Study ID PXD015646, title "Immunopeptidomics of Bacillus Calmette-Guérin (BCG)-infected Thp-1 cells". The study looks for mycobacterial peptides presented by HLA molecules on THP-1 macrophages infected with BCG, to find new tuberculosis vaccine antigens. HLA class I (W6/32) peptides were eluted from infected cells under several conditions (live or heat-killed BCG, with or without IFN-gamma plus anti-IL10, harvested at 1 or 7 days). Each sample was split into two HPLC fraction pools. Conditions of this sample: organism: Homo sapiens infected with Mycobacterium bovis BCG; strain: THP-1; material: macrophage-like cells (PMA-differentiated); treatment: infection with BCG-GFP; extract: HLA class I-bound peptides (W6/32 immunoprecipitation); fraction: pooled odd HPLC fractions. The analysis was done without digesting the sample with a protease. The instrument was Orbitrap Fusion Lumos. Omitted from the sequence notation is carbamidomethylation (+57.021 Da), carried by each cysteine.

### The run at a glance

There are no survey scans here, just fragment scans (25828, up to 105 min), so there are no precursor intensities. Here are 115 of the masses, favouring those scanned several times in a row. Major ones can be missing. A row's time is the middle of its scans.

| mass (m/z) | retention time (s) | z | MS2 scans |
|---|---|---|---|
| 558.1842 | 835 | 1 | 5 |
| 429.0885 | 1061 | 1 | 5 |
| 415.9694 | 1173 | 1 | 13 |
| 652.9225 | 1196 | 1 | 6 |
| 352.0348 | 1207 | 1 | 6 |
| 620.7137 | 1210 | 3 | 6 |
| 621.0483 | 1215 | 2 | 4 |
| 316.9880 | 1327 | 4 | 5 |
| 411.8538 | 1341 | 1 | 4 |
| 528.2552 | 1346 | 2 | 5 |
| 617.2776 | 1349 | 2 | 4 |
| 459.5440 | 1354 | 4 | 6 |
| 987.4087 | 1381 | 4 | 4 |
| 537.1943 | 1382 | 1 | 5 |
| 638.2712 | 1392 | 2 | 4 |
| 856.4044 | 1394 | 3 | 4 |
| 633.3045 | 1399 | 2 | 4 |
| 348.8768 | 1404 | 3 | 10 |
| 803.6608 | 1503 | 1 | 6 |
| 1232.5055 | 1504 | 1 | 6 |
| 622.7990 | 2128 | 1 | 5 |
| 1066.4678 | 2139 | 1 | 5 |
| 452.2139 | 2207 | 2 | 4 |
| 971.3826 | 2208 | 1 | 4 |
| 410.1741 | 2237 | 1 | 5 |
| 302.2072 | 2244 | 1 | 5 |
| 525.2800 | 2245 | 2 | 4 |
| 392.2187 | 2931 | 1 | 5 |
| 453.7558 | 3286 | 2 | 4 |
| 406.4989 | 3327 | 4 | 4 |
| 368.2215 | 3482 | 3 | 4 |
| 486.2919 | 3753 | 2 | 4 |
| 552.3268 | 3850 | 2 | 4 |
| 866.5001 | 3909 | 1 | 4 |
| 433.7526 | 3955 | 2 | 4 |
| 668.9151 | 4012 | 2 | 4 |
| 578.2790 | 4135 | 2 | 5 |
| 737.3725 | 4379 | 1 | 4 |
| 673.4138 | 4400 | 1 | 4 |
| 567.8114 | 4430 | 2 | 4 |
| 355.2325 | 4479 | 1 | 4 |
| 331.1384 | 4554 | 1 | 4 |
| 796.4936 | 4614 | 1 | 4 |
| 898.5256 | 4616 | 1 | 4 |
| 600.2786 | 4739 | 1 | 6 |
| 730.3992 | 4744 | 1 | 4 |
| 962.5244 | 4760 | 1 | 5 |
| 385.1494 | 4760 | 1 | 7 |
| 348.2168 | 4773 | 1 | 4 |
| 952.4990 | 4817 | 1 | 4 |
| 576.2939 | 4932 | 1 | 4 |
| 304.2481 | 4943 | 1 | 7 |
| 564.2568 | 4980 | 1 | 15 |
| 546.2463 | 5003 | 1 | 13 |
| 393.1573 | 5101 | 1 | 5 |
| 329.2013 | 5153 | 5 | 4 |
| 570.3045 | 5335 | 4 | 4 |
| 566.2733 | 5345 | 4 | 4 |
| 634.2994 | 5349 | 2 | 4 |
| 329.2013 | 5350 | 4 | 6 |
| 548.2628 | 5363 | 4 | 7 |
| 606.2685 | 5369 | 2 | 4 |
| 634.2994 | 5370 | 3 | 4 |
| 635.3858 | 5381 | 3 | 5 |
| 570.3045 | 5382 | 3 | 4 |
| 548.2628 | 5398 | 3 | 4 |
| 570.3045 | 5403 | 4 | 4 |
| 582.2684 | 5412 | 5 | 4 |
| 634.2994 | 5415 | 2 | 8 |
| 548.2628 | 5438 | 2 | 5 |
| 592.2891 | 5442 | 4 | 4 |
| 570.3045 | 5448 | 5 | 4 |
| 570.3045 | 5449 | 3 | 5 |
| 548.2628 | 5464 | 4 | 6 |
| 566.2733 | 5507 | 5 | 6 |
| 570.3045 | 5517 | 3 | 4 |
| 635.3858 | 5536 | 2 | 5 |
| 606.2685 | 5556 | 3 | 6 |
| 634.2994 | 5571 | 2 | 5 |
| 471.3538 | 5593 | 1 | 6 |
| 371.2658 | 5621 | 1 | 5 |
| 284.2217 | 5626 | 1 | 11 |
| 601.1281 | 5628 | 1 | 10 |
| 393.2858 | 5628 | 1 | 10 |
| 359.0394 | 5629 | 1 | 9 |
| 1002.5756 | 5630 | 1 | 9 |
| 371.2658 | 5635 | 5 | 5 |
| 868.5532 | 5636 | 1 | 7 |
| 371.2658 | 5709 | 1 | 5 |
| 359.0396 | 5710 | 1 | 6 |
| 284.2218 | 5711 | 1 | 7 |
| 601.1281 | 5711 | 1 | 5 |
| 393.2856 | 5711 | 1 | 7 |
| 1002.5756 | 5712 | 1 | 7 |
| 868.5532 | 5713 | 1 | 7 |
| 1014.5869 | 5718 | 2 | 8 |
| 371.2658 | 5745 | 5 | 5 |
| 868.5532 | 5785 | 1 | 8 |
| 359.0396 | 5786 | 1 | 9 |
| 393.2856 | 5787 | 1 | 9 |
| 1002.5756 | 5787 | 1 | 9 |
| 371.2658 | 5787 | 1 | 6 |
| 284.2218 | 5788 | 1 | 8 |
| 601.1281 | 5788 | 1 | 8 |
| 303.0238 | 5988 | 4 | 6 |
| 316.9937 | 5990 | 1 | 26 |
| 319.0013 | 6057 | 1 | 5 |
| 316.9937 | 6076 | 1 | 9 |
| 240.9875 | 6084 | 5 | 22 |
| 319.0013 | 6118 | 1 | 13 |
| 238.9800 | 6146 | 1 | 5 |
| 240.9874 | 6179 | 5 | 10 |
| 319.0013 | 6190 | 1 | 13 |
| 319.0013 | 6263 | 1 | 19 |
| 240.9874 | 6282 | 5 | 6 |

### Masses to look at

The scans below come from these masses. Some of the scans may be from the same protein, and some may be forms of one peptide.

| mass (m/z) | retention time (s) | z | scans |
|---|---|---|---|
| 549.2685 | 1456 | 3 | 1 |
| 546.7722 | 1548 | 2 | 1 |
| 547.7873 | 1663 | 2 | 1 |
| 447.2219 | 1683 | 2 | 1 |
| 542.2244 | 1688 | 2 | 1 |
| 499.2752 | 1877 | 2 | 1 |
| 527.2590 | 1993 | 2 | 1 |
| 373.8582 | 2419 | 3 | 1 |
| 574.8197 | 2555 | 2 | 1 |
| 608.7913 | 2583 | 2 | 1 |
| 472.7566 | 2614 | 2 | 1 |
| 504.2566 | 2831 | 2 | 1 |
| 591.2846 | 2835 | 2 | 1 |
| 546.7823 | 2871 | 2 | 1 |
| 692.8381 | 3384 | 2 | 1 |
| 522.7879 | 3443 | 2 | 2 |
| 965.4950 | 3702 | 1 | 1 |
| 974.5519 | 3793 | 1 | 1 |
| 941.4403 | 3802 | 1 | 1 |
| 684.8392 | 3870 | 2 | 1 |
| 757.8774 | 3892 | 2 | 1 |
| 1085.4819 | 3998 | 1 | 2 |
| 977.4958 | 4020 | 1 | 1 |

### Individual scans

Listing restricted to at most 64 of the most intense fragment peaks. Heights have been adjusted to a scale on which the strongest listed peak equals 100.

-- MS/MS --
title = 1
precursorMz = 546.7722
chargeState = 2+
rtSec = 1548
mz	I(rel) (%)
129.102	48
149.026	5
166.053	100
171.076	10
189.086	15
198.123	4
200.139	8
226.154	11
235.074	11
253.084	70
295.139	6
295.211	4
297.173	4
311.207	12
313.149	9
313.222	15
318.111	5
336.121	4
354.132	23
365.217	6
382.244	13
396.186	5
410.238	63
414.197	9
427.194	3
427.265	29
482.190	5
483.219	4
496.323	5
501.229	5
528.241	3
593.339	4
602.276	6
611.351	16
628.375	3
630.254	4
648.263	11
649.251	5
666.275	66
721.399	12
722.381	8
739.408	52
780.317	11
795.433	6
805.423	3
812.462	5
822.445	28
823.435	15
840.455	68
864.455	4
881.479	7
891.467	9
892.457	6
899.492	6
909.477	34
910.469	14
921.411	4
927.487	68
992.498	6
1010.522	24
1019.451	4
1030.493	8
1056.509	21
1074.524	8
Interpreted peaks: 166.053 = y1; 189.086 = y2-CH4SO; 200.139 = b2; 235.074 = y2-H2O; 253.084 = y2; 295.139 = PSQ-H2O internal; 295.211 = b3-H2O; 297.173 = b6-H2O 2+; 313.149 = PSQ internal; 313.222 = b3; 336.121 = y3-H2O; 354.132 = y3; 410.238 = b4-NH3; 414.197 = PSQT internal; 427.194 = NPSQ internal; 427.265 = b4; 482.190 = y4; 501.229 = PSQTS internal; 593.339 = b6-H2O; 602.276 = y6-CH4SO; 611.351 = b6; 648.263 = y6-H2O; 649.251 = y6-NH3; 666.275 = y6; 721.399 = b7-H2O; 722.381 = b7-NH3; 739.408 = b7; 780.317 = y7; 812.462 = a8; 822.445 = b8-H2O; 823.435 = b8-NH3; 840.455 = b8; 899.492 = a9; 909.477 = b9-H2O; 927.487 = b9
Assignment: KALNPSQTSM(+15.99) (99%)

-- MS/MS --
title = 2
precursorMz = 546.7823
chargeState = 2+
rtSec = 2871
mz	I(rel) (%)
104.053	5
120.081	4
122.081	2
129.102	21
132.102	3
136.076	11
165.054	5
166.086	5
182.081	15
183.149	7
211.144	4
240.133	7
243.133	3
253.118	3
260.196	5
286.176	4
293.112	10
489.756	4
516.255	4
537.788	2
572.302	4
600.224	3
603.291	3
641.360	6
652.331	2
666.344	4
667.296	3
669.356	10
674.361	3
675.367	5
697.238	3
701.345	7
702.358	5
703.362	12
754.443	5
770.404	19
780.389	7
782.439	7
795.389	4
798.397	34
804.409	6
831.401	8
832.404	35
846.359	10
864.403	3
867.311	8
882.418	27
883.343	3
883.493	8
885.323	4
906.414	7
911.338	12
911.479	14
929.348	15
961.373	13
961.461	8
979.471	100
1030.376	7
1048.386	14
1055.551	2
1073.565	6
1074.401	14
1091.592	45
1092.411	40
Interpreted peaks: 136.076 = imm Y; 182.081 = y1; 183.149 = a2; 211.144 = b2; 293.112 = y2-H2O; 641.360 = a6; 652.331 = b6-NH3; 666.344 = y5; 669.356 = b6; 754.443 = a7; 782.439 = b7; 795.389 = y6; 864.403 = y7-H2O; 882.418 = y7; 911.479 = b8; 961.461 = y8-H2O; 979.471 = y8
Assignment: LPSEKNLEY (99%)

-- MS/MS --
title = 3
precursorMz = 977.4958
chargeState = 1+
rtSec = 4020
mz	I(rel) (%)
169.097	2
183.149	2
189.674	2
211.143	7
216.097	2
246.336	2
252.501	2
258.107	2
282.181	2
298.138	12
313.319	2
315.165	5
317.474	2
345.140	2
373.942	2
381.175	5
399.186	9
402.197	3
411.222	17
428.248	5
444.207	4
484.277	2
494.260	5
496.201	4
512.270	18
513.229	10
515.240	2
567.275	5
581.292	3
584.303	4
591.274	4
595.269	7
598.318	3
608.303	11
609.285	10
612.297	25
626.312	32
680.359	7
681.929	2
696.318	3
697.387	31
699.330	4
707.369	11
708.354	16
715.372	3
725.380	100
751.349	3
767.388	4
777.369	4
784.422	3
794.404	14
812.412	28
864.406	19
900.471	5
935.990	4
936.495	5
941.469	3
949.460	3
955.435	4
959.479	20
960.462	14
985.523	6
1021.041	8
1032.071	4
Interpreted peaks: 169.097 = PA internal; 183.149 = a2; 211.143 = b2; 216.097 = TN internal; 282.181 = b3; 298.138 = PAE internal; 315.165 = TNV internal; 345.140 = ETN internal; 399.186 = PAET internal; 402.197 = TNVS internal; 411.222 = b4; 444.207 = ETNV internal; 484.277 = a5; 494.260 = b5-H2O; 512.270 = b5; 513.229 = PAETN internal; 567.275 = y5; 598.318 = a6; 608.303 = b6-H2O; 609.285 = b6-NH3; 612.297 = PAETNV internal; 626.312 = b6; 696.318 = y6; 697.387 = a7; 707.369 = b7-H2O; 708.354 = b7-NH3; 725.380 = b7; 784.422 = a8; 794.404 = b8-H2O; 812.412 = b8; 864.406 = y8; 959.479 = parent-H2O; 960.462 = parent-NH3
Assignment: LPAETNVSF (99%)

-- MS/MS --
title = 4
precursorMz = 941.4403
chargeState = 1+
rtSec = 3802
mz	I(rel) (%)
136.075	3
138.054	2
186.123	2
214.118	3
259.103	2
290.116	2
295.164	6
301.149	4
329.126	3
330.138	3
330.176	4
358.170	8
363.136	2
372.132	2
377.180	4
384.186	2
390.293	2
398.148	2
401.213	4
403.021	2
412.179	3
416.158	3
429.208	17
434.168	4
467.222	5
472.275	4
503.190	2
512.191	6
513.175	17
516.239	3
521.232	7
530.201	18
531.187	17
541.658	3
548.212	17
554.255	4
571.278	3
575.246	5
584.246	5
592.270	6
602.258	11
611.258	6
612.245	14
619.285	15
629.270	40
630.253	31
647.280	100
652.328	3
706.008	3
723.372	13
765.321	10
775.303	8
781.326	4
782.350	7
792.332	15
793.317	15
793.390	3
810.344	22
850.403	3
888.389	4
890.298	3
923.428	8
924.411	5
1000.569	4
Interpreted peaks: 136.075 = imm Y; 186.123 = NV-CO internal; 214.118 = NV internal; 259.103 = GSN internal; 290.116 = b3; 295.164 = y2; 301.149 = SNV internal; 329.126 = b4-H2O; 330.138 = AGSN internal; 358.170 = GSNV internal; 377.180 = NVY internal; 416.158 = b5-H2O; 434.168 = b5; 530.201 = b6-H2O; 531.187 = b6-NH3; 548.212 = b6; 619.285 = a7; 629.270 = b7-H2O; 630.253 = b7-NH3; 647.280 = b7; 652.328 = y6; 723.372 = y7; 782.350 = a8; 792.332 = b8-H2O; 793.317 = b8-NH3; 810.344 = b8; 923.428 = parent-H2O; 924.411 = parent-NH3
Assignment: SMAGSNVYL (99%)

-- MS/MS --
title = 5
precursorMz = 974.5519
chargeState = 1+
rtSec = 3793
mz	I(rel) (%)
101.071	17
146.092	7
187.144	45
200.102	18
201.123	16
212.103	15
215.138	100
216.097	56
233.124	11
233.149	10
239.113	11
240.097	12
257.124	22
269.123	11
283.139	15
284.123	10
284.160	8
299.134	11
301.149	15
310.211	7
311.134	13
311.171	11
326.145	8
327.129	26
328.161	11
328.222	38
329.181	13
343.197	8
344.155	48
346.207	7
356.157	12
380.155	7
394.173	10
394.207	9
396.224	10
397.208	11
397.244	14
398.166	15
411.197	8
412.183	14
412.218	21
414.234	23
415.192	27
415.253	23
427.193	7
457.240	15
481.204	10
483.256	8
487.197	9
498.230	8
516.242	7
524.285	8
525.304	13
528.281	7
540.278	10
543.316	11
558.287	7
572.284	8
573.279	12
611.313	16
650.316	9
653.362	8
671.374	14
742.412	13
Interpreted peaks: 101.071 = imm Q; 187.144 = a2; 215.138 = b2; 233.149 = y2; 283.139 = QAT-H2O internal; 301.149 = QAT internal; 311.171 = ISQ-H2O internal; 326.145 = SQQ-H2O internal; 328.161 = QQA internal; 328.222 = b3; 329.181 = ISQ internal; 344.155 = SQQ internal; 397.244 = b4-H2O; 414.234 = y4-H2O; 415.192 = SQQA internal; 415.253 = b4; 457.240 = ISQQ internal; 525.304 = b5-H2O; 543.316 = b5; 653.362 = b6-H2O; 671.374 = b6; 742.412 = b7
Assignment: TLISQQATL (99%)

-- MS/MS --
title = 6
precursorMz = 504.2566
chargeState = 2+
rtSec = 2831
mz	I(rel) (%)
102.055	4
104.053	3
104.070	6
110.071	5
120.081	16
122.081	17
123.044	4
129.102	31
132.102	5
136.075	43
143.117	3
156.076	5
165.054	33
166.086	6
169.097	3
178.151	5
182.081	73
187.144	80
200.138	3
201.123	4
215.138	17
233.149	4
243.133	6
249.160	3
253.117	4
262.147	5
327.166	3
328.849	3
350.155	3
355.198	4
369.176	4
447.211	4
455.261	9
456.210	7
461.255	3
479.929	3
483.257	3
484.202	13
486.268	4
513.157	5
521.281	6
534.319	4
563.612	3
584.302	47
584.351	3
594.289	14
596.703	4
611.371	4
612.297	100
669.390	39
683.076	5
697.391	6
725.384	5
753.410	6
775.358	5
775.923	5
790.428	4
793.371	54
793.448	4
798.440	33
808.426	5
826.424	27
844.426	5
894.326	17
Interpreted peaks: 102.055 = imm E; 136.075 = imm Y; 169.097 = b2; 182.081 = y1; 455.261 = a5; 483.257 = b5; 584.302 = a6; 594.289 = b6-H2O; 612.297 = b6; 697.391 = a7; 725.384 = b7; 808.426 = b8-H2O; 826.424 = b8
Assignment: APNISEITY (98%)

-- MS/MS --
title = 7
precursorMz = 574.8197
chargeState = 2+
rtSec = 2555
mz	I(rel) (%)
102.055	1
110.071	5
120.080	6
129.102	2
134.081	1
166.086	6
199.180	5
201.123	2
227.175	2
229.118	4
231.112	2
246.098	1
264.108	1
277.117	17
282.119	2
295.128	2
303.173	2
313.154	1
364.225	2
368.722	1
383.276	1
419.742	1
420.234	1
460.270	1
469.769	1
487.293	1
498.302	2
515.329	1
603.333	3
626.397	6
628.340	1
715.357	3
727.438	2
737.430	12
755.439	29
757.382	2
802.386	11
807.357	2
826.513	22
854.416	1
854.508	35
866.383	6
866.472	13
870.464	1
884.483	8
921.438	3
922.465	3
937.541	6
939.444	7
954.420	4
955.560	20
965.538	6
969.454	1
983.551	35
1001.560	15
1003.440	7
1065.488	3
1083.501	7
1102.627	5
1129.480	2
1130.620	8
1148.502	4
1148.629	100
Interpreted peaks: 102.055 = imm E; 120.080 = imm F; 166.086 = y1; 199.180 = a2; 227.175 = b2; 277.117 = y2-H2O; 295.128 = y2; 383.276 = b3; 498.302 = b4; 626.397 = b5; 737.430 = b6-H2O; 755.439 = b6; 826.513 = a7; 854.508 = b7; 922.465 = y7; 955.560 = a8; 965.538 = b8-H2O; 983.551 = b8; 1148.629 = parent
Assignment: LIRDKEVEF (99%)

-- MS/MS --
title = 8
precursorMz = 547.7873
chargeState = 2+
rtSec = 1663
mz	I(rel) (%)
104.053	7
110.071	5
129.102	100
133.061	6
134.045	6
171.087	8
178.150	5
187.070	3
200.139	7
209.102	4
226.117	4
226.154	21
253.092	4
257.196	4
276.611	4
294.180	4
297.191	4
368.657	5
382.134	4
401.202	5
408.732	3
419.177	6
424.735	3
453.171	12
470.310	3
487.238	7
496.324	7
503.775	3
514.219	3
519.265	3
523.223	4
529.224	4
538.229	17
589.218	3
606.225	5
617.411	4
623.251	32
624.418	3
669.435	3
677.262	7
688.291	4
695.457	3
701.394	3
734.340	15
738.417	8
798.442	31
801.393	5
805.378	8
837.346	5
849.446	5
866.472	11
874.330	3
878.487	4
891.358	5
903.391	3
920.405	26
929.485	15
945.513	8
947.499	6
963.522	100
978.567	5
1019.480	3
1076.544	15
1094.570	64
Interpreted peaks: 104.053 = imm M; 294.180 = y2; 401.202 = b7 2+; 424.735 = y7-H2O 2+; 738.417 = y6; 801.393 = b7; 849.446 = y7-NH3; 866.472 = y7; 929.485 = b8; 945.513 = y8-H2O; 963.522 = y8; 1094.570 = parent
Assignment: MPQNKTTKF (99%)

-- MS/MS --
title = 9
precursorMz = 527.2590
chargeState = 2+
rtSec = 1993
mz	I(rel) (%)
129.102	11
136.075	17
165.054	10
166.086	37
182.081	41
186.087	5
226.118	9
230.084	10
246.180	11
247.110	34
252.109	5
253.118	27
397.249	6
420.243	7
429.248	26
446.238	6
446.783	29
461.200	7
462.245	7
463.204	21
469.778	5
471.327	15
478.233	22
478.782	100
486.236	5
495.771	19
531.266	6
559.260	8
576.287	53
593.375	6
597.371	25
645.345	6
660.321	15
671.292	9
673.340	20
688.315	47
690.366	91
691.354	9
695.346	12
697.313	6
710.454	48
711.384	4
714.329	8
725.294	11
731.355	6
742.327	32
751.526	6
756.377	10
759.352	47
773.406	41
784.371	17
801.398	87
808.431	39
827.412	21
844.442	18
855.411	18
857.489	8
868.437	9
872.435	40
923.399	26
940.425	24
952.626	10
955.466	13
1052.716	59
Interpreted peaks: 136.075 = imm Y; 182.081 = y1; 253.118 = y2; 461.200 = y4-NH3; 462.245 = b4; 463.204 = PNHN internal; 478.233 = y4; 559.260 = b5-NH3; 576.287 = b5; 645.345 = a6; 673.340 = b6; 688.315 = PNHNPQ internal; 773.406 = a7; 784.371 = b7-NH3; 801.398 = b7; 844.442 = a8; 855.411 = b8-NH3; 872.435 = b8; 923.399 = y8-NH3; 940.425 = y8
Assignment: LPNHNPQAY (99%)

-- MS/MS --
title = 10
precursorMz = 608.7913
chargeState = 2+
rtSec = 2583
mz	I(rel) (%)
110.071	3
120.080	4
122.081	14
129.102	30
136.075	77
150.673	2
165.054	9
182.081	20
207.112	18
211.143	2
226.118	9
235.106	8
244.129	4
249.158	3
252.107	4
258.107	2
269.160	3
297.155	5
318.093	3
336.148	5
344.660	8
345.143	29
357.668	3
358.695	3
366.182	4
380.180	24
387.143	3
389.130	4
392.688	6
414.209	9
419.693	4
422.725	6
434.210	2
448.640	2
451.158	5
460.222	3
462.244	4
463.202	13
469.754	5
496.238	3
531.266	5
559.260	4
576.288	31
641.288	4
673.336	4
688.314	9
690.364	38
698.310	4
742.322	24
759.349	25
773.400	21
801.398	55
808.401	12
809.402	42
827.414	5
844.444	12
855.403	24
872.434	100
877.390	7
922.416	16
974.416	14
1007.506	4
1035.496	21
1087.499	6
Compared with scan 9, this peptide measures about 163.06 Da heavier. Shared peaks include scan 9's b4, b5, b6, b7, b8 and y1. Moved by the same mass: that scan's y4 to 641.288 (y5 here).
Interpreted peaks: 110.071 = imm H; 136.075 = imm Y; 182.081 = y1; 207.112 = AY-CO internal; 211.143 = b2; 226.118 = PQ internal; 235.106 = AY internal; 252.107 = NH internal; 297.155 = PQA internal; 345.143 = y2; 392.688 = b7-NH3 2+; 462.244 = b4; 463.202 = PNHN internal; 559.260 = b5-NH3; 576.288 = b5; 641.288 = y5; 673.336 = b6; 688.314 = PNHNPQ internal; 773.400 = a7; 801.398 = b7; 844.444 = a8; 855.403 = b8-NH3; 872.434 = b8; 1007.506 = a9; 1035.496 = b9
Assignment: LPNHNPQAYY (99%)

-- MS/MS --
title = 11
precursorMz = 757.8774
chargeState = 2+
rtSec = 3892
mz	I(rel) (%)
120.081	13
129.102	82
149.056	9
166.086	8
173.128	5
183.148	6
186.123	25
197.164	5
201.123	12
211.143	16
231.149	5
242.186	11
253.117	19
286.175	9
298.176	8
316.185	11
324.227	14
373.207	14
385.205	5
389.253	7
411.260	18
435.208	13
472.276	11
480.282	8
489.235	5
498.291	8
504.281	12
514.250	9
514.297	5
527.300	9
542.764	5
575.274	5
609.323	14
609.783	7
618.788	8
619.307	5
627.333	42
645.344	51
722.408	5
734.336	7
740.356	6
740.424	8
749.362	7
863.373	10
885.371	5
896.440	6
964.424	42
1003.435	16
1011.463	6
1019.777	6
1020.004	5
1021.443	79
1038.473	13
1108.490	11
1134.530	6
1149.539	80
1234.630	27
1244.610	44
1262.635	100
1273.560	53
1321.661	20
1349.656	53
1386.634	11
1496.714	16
Interpreted peaks: 120.081 = imm F; 166.086 = y1; 173.128 = IS-CO internal; 186.123 = GK internal; 201.123 = IS internal; 242.186 = b2; 253.117 = y2; 389.253 = b3; 504.281 = b4; 575.274 = b10 2+; 619.307 = b5; 734.336 = b6; 749.362 = parent-NH3 2+; 863.373 = b7; 896.440 = y8; 964.424 = b8; 1003.435 = b9-H2O; 1011.463 = y9; 1021.443 = b9; 1108.490 = y10-H2O; 1149.539 = b10; 1234.630 = a11; 1244.610 = b11-H2O; 1262.635 = b11; 1273.560 = y11; 1321.661 = a12; 1349.656 = b12; 1386.634 = y12
Assignment: KLFDDDETGKISF (90%)

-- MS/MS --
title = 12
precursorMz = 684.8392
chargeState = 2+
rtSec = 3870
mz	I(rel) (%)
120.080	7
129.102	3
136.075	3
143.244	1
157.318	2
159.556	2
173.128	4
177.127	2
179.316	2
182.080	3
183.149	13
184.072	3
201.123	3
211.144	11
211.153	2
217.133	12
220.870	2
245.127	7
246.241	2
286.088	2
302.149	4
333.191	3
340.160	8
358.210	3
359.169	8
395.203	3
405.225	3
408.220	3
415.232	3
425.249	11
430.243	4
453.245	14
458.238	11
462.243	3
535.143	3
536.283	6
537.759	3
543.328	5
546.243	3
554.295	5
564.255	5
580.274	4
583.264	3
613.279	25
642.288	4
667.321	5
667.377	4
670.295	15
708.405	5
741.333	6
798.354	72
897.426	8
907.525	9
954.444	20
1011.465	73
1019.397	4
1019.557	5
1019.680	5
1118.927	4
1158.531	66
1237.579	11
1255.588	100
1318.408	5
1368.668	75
Interpreted peaks: 120.080 = imm F; 136.075 = imm Y; 182.080 = y1; 183.149 = a2; 211.144 = b2; 217.133 = PF-CO internal; 245.127 = PF internal; 302.149 = PFG internal; 358.210 = b3; 359.169 = PFGG internal; 395.203 = y3; 415.232 = b4; 458.238 = PFGGV internal; 583.264 = y5; 670.295 = y6; 741.333 = y7; 798.354 = y8; 897.426 = y9; 954.444 = y10; 1011.465 = y11; 1158.531 = y12; 1237.579 = y13-H2O; 1255.588 = y13; 1368.668 = parent
Assignment: LPFGGVGASGMGRY (99%)

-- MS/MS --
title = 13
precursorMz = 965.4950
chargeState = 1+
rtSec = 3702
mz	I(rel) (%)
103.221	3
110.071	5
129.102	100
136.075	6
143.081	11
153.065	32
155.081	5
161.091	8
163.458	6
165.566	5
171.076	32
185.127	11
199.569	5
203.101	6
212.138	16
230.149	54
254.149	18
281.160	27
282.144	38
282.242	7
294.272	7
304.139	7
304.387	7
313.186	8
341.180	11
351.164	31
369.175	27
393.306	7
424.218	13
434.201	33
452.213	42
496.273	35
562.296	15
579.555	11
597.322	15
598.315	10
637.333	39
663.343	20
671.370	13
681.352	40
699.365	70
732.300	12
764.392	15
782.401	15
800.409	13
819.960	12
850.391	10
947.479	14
Interpreted peaks: 254.149 = a3; 282.144 = b3; 341.180 = a4; 351.164 = b4-H2O; 369.175 = b4; 452.213 = b5-H2O; 496.273 = y4; 597.322 = y5; 598.315 = b6; 671.370 = a7; 681.352 = b7-H2O; 699.365 = b7; 782.401 = b8-H2O; 800.409 = b8; 947.479 = parent-H2O
Assignment: (-17.03)-QGLSTKTTF (99%)

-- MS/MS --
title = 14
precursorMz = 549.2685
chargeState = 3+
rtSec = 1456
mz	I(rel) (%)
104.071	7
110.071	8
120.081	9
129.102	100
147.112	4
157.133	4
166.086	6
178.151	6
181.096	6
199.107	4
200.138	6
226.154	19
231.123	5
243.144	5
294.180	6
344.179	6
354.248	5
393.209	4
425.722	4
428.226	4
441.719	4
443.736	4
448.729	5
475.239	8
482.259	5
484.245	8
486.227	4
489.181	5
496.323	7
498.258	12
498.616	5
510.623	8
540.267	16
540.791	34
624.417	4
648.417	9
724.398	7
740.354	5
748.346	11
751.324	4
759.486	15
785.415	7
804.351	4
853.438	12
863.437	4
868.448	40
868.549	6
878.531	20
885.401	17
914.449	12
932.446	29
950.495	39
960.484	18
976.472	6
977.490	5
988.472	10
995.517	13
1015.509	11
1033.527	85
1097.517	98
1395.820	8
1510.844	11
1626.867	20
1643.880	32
Interpreted peaks: none made
Assignment: unknown

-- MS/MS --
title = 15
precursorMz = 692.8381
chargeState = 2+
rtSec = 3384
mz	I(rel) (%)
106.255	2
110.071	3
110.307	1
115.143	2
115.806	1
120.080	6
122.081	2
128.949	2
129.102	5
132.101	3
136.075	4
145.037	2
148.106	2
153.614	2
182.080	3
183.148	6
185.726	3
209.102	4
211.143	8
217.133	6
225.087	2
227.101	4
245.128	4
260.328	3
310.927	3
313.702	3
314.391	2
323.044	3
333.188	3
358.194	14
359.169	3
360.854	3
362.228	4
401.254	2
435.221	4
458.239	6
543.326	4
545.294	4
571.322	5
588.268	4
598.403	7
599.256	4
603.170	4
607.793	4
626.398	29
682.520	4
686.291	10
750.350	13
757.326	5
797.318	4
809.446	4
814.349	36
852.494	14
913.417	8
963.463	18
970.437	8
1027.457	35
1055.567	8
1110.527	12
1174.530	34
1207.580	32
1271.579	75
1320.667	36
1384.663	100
Compared with scan 12, the neutral mass is about 16.00 Da heavier. Shared peaks include scan 12's b2 and y1. Shifted by that mass: that scan's y5 to 599.256, y6 to 686.291, y7 to 757.326, y8 to 814.349, y9 to 913.417.
Interpreted peaks: 120.080 = imm F; 136.075 = imm Y; 182.080 = y1; 183.148 = a2; 211.143 = b2; 359.169 = PFGG internal; 458.239 = PFGGV internal; 543.326 = a6; 571.322 = b6; 599.256 = y5; 686.291 = y6; 750.350 = y8-CH4SO; 757.326 = y7; 797.318 = y8-NH3; 814.349 = y8; 913.417 = y9; 963.463 = y11-CH4SO; 970.437 = y10; 1027.457 = y11; 1110.527 = y12-CH4SO; 1174.530 = y12; 1207.580 = y13-CH4SO; 1271.579 = y13; 1384.663 = parent
Assignment: LPFGGVGASGM(+15.99)GRY (99%)

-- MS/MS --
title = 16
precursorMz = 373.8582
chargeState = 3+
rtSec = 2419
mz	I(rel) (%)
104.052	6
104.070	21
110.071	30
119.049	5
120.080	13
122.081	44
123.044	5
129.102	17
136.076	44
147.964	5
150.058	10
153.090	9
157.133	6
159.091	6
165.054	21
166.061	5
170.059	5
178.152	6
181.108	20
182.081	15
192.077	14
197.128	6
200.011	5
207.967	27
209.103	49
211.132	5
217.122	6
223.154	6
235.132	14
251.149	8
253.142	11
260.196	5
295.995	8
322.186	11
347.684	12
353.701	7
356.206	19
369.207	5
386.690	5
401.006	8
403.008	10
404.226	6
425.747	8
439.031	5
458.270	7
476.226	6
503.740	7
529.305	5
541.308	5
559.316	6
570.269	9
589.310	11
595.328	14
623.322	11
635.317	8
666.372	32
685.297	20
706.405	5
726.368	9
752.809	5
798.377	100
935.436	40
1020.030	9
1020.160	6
Interpreted peaks: 104.052 = imm M; 110.071 = imm H; 136.076 = imm Y; 157.133 = a2; 182.081 = y1; 322.186 = b3; 353.701 = b6 2+; 404.226 = b7 2+; 503.740 = y8 2+; 570.269 = y4; 685.297 = y5; 706.405 = b6; 798.377 = y6; 935.436 = y7
Assignment: IAHLDRTMY (99%)

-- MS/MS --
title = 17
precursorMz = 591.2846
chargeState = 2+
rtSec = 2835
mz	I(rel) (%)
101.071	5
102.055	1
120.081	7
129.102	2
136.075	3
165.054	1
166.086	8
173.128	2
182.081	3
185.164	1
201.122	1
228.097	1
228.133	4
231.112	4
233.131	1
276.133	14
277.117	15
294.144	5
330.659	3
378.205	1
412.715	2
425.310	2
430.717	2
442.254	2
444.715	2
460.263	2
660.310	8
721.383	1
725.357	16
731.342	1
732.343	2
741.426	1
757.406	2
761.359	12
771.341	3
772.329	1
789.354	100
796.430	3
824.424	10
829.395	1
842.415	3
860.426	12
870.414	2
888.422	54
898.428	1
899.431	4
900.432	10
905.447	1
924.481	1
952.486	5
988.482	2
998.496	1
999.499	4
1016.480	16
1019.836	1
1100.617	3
Interpreted peaks: 101.071 = imm Q; 102.055 = imm E; 120.081 = imm F; 166.086 = y1; 228.133 = VQ internal; 233.131 = a2; 276.133 = y2-H2O; 277.117 = y2-NH3; 294.144 = y2; 330.659 = b5 2+; 444.715 = b7 2+; 660.310 = b5; 725.357 = b6-CH4SO; 761.359 = a6; 771.341 = b6-H2O; 772.329 = b6-NH3; 789.354 = b6; 824.424 = b7-CH4SO; 860.426 = a7; 870.414 = b7-H2O; 888.422 = b7; 952.486 = b8-CH4SO; 988.482 = a8; 1016.480 = b8
Assignment: M(+15.99)LRNEEVQF (99%)

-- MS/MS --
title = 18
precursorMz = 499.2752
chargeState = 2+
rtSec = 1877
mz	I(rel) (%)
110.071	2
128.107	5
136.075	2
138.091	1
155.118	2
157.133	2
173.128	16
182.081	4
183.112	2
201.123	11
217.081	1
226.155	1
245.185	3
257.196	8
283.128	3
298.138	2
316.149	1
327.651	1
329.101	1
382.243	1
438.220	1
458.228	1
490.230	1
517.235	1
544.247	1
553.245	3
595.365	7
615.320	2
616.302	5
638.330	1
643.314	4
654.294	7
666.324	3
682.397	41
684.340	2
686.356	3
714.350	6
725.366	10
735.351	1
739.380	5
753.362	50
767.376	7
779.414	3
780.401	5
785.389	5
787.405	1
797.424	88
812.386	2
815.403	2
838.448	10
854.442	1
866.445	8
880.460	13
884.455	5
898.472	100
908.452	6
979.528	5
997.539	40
Interpreted peaks: 110.071 = imm H; 173.128 = a2; 183.112 = b2-H2O; 201.123 = b2; 217.081 = TD internal; 245.185 = y2; 298.138 = b3-H2O; 316.149 = b3; 382.243 = y3; 438.220 = SGRH internal; 595.365 = y5; 616.302 = b6; 682.397 = y6; 725.366 = a7; 735.351 = b7-H2O; 753.362 = b7; 779.414 = y7-H2O; 780.401 = y7-NH3; 797.424 = y7; 838.448 = a8; 866.445 = b8; 880.460 = y8-H2O; 898.472 = y8; 997.539 = parent
Assignment: VTDSGRHIL (99%)

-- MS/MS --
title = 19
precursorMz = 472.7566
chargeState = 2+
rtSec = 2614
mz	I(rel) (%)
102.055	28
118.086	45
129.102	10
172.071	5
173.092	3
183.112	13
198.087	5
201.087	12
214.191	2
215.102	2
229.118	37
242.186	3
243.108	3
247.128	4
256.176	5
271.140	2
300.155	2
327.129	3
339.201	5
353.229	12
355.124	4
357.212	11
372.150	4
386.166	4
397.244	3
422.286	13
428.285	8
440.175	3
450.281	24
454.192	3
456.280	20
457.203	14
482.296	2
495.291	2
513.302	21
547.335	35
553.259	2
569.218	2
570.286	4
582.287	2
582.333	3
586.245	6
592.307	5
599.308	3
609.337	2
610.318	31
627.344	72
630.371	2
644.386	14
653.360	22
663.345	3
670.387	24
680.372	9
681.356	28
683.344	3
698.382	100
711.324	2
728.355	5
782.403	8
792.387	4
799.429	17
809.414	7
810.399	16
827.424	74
Interpreted peaks: 102.055 = imm E; 118.086 = y1; 172.071 = GN internal; 173.092 = AE-CO internal; 201.087 = AE internal; 214.191 = a2; 215.102 = DV internal; 229.118 = y2-H2O; 242.186 = b2; 243.108 = GNA internal; 247.128 = y2; 271.140 = VGN internal; 300.155 = y3-H2O; 339.201 = b3-H2O; 357.212 = b3; 372.150 = GNAE internal; 386.166 = DVGN internal; 428.285 = a4; 456.280 = b4; 495.291 = b5-H2O; 513.302 = b5; 570.286 = y6-H2O; 609.337 = b6-H2O; 610.318 = b6-NH3; 627.344 = b6; 670.387 = a7; 680.372 = b7-H2O; 681.356 = b7-NH3; 698.382 = b7; 799.429 = a8; 809.414 = b8-H2O; 810.399 = b8-NH3; 827.424 = b8
Assignment: KLDVGNAEV (99%)

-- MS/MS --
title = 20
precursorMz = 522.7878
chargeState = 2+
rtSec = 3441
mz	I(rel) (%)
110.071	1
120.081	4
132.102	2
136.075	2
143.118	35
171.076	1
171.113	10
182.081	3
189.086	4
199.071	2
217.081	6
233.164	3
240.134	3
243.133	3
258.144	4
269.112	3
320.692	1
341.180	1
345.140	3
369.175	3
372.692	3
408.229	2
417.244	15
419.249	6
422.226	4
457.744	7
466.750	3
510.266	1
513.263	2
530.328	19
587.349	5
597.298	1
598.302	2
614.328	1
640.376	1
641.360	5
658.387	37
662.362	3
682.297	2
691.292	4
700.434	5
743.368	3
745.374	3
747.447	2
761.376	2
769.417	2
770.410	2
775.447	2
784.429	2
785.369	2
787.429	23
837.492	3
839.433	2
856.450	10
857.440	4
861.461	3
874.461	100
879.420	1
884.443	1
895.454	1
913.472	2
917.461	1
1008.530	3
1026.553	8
Interpreted peaks: 132.102 = y1; 143.118 = a2; 171.113 = b2; 189.086 = SE-CO internal; 199.071 = SE-H2O internal; 217.081 = SE internal; 240.134 = b3-H2O; 243.133 = y2-H2O; 258.144 = b3; 320.692 = y5-H2O 2+; 345.140 = SEQ internal; 369.175 = b4-H2O; 417.244 = y3; 530.328 = y4; 640.376 = y5-H2O; 641.360 = y5-NH3; 658.387 = y5; 769.417 = y6-H2O; 770.410 = y6-NH3; 784.429 = b7; 787.429 = y6; 856.450 = y7-H2O; 857.440 = y7-NH3; 874.461 = y7; 895.454 = b8-H2O; 913.472 = b8
Assignment: GLSEQIREL (99%)

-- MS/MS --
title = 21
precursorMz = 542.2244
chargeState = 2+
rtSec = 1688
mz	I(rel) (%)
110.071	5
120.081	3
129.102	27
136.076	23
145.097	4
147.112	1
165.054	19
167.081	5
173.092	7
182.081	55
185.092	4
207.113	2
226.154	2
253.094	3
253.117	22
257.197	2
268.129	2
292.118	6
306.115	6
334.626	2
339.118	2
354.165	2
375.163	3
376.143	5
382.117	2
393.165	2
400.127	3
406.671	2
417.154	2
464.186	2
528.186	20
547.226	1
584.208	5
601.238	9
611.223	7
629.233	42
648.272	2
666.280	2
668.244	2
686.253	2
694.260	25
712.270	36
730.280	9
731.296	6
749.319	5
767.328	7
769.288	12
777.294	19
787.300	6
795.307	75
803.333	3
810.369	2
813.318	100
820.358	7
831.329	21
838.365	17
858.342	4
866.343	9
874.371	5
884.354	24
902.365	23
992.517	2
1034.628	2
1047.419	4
Interpreted peaks: 110.071 = imm H; 136.076 = imm Y; 145.097 = TA-CO internal; 173.092 = TA internal; 182.081 = y1; 253.094 = b2; 253.117 = y2; 306.115 = b5-H2O 2+; 354.165 = y3; 382.117 = b3-H2O; 400.127 = b3; 464.186 = b4-CH4SO; 528.186 = b4; 601.238 = a5; 611.223 = b5-H2O; 629.233 = b5; 666.280 = b6-CH4SO; 712.270 = b6-H2O; 730.280 = b6; 767.328 = b7-CH4SO; 803.333 = a7; 813.318 = b7-H2O; 831.329 = b7; 838.365 = b8-CH4SO; 874.371 = a8; 884.354 = b8-H2O; 902.365 = b8
Assignment: HDM(+15.99)QTTTAY (99%)

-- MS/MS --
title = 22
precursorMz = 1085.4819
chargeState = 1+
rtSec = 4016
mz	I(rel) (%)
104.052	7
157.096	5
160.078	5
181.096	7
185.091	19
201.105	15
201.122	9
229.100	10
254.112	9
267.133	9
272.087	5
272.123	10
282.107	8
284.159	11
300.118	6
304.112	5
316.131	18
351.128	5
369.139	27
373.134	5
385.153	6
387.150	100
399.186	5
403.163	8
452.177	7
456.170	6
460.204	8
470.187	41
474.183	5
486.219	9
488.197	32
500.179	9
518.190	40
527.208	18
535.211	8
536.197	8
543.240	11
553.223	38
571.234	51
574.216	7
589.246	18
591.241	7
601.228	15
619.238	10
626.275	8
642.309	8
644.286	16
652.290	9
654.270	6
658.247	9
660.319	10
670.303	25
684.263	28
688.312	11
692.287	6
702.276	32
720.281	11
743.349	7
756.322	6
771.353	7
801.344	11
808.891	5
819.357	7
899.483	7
Interpreted peaks: 104.052 = imm M; 201.105 = a2; 229.100 = b2; 254.112 = PSS-H2O internal; 267.133 = y2; 272.123 = PSS internal; 304.112 = SDT internal; 316.131 = b3; 387.150 = PSSD internal; 403.163 = b4; 488.197 = PSSDT internal; 500.179 = b5-H2O; 518.190 = b5; 589.246 = PSSDTT internal; 591.241 = a6; 601.228 = b6-H2O; 619.238 = b6; 692.287 = a7; 702.276 = b7-H2O; 720.281 = b7; 801.344 = b8-H2O; 819.357 = b8
Assignment: MPSSDTTVTF (99%)

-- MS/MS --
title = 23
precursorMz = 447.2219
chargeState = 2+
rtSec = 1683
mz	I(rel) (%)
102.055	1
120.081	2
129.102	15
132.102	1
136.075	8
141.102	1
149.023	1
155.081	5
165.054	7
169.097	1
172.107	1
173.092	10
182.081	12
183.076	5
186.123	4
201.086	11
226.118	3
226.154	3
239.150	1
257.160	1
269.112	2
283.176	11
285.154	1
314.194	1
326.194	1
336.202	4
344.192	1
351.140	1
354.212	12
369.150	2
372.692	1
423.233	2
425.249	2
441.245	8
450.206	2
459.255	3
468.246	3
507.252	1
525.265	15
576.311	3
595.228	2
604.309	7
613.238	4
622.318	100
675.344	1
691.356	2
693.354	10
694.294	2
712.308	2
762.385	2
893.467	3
Interpreted peaks: 102.055 = a1; 136.075 = imm Y; 141.102 = AP-CO internal; 155.081 = PG internal; 169.097 = AP internal; 173.092 = a2; 182.081 = y1; 183.076 = b2-H2O; 186.123 = GK internal; 201.086 = b2; 226.118 = APG internal; 257.160 = GKA internal; 269.112 = y2; 283.176 = PGK internal; 344.192 = GKAS internal; 354.212 = APGK internal; 441.245 = PGKAS internal; 468.246 = y4; 507.252 = y5-H2O; 525.265 = y5; 604.309 = y6-H2O; 622.318 = y6; 675.344 = y7-H2O; 693.354 = y7
Assignment: EAAPGKASY (99%)

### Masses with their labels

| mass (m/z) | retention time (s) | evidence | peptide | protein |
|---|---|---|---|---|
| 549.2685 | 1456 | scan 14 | unassigned | - |
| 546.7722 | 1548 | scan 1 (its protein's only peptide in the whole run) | KALNPSQTSM(+15.99) | SIGLEC14 (rests on one peptide) |
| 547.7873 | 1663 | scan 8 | MPQNKTTKF | IQGAP3 |
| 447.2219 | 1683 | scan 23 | EAAPGKASY | SLAMF8 |
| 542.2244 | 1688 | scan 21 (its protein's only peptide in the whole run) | HDM(+15.99)QTTTAY | TPD52L1 (rests on one peptide) |
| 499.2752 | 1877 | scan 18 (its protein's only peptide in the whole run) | VTDSGRHIL | SDE2 (rests on one peptide) |
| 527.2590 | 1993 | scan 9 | LPNHNPQAY | ABCC10 |
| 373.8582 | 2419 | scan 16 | IAHLDRTMY | COPB2 |
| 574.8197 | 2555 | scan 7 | LIRDKEVEF | YLPM1 |
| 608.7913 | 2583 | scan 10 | LPNHNPQAYY | ABCC10 |
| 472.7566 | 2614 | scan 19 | KLDVGNAEV | BCAP31 |
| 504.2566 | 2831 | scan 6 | APNISEITY | SLAMF8 |
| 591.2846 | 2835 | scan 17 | M(+15.99)LRNEEVQF | RIOX1 |
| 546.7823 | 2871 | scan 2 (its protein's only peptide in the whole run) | LPSEKNLEY | ZNF622 (rests on one peptide) |
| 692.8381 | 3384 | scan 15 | LPFGGVGASGM(+15.99)GRY | ALDH3B1 |
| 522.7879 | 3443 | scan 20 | GLSEQIREL | PSMC6 |
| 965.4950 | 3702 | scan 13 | (-17.03)-QGLSTKTTF | IQGAP3 |
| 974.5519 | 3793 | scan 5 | TLISQQATL | BCAP31 |
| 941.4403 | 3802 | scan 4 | SMAGSNVYL | RIOX1 |
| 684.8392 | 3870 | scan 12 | LPFGGVGASGMGRY | ALDH3B1 |
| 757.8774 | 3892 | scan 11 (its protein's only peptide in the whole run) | KLFDDDETGKISF | CETN2 (rests on one peptide) |
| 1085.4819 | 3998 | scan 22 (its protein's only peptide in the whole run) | MPSSDTTVTF | MAP3K1 (rests on one peptide) |
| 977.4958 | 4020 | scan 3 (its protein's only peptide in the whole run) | LPAETNVSF | TET1 (rests on one peptide) |

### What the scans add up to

- Scans 4 and 17: 2 peptides of Ribosomal oxygenase 1 (RIOX1, Q9H6W3, Homo sapiens). These scans cover residues 250-258 and 321-329 of its 641 residues.
- Scans 5 and 19: 2 peptides of B-cell receptor-associated protein 31 (BCAP31, P51572, Homo sapiens). These scans cover residues 121-129 and 167-175 of its 246 residues.
- Scans 6 and 23: 2 peptides of SLAM family member 8 (SLAMF8, Q9P0V8, Homo sapiens). These scans cover residues 154-162 and 223-231 of its 285 residues.
- Scans 8 and 13: 2 peptides of Ras GTPase-activating-like protein IQGAP3 (IQGAP3, Q86VI3, Homo sapiens). These scans cover residues 977-985 and 1492-1500 of its 1631 residues.
- Scans 9 and 10: 2 peptides of ATP-binding cassette sub-family C member 10 (ABCC10, Q5T3U5, Homo sapiens). These scans cover residues 577-586 of its 1492 residues.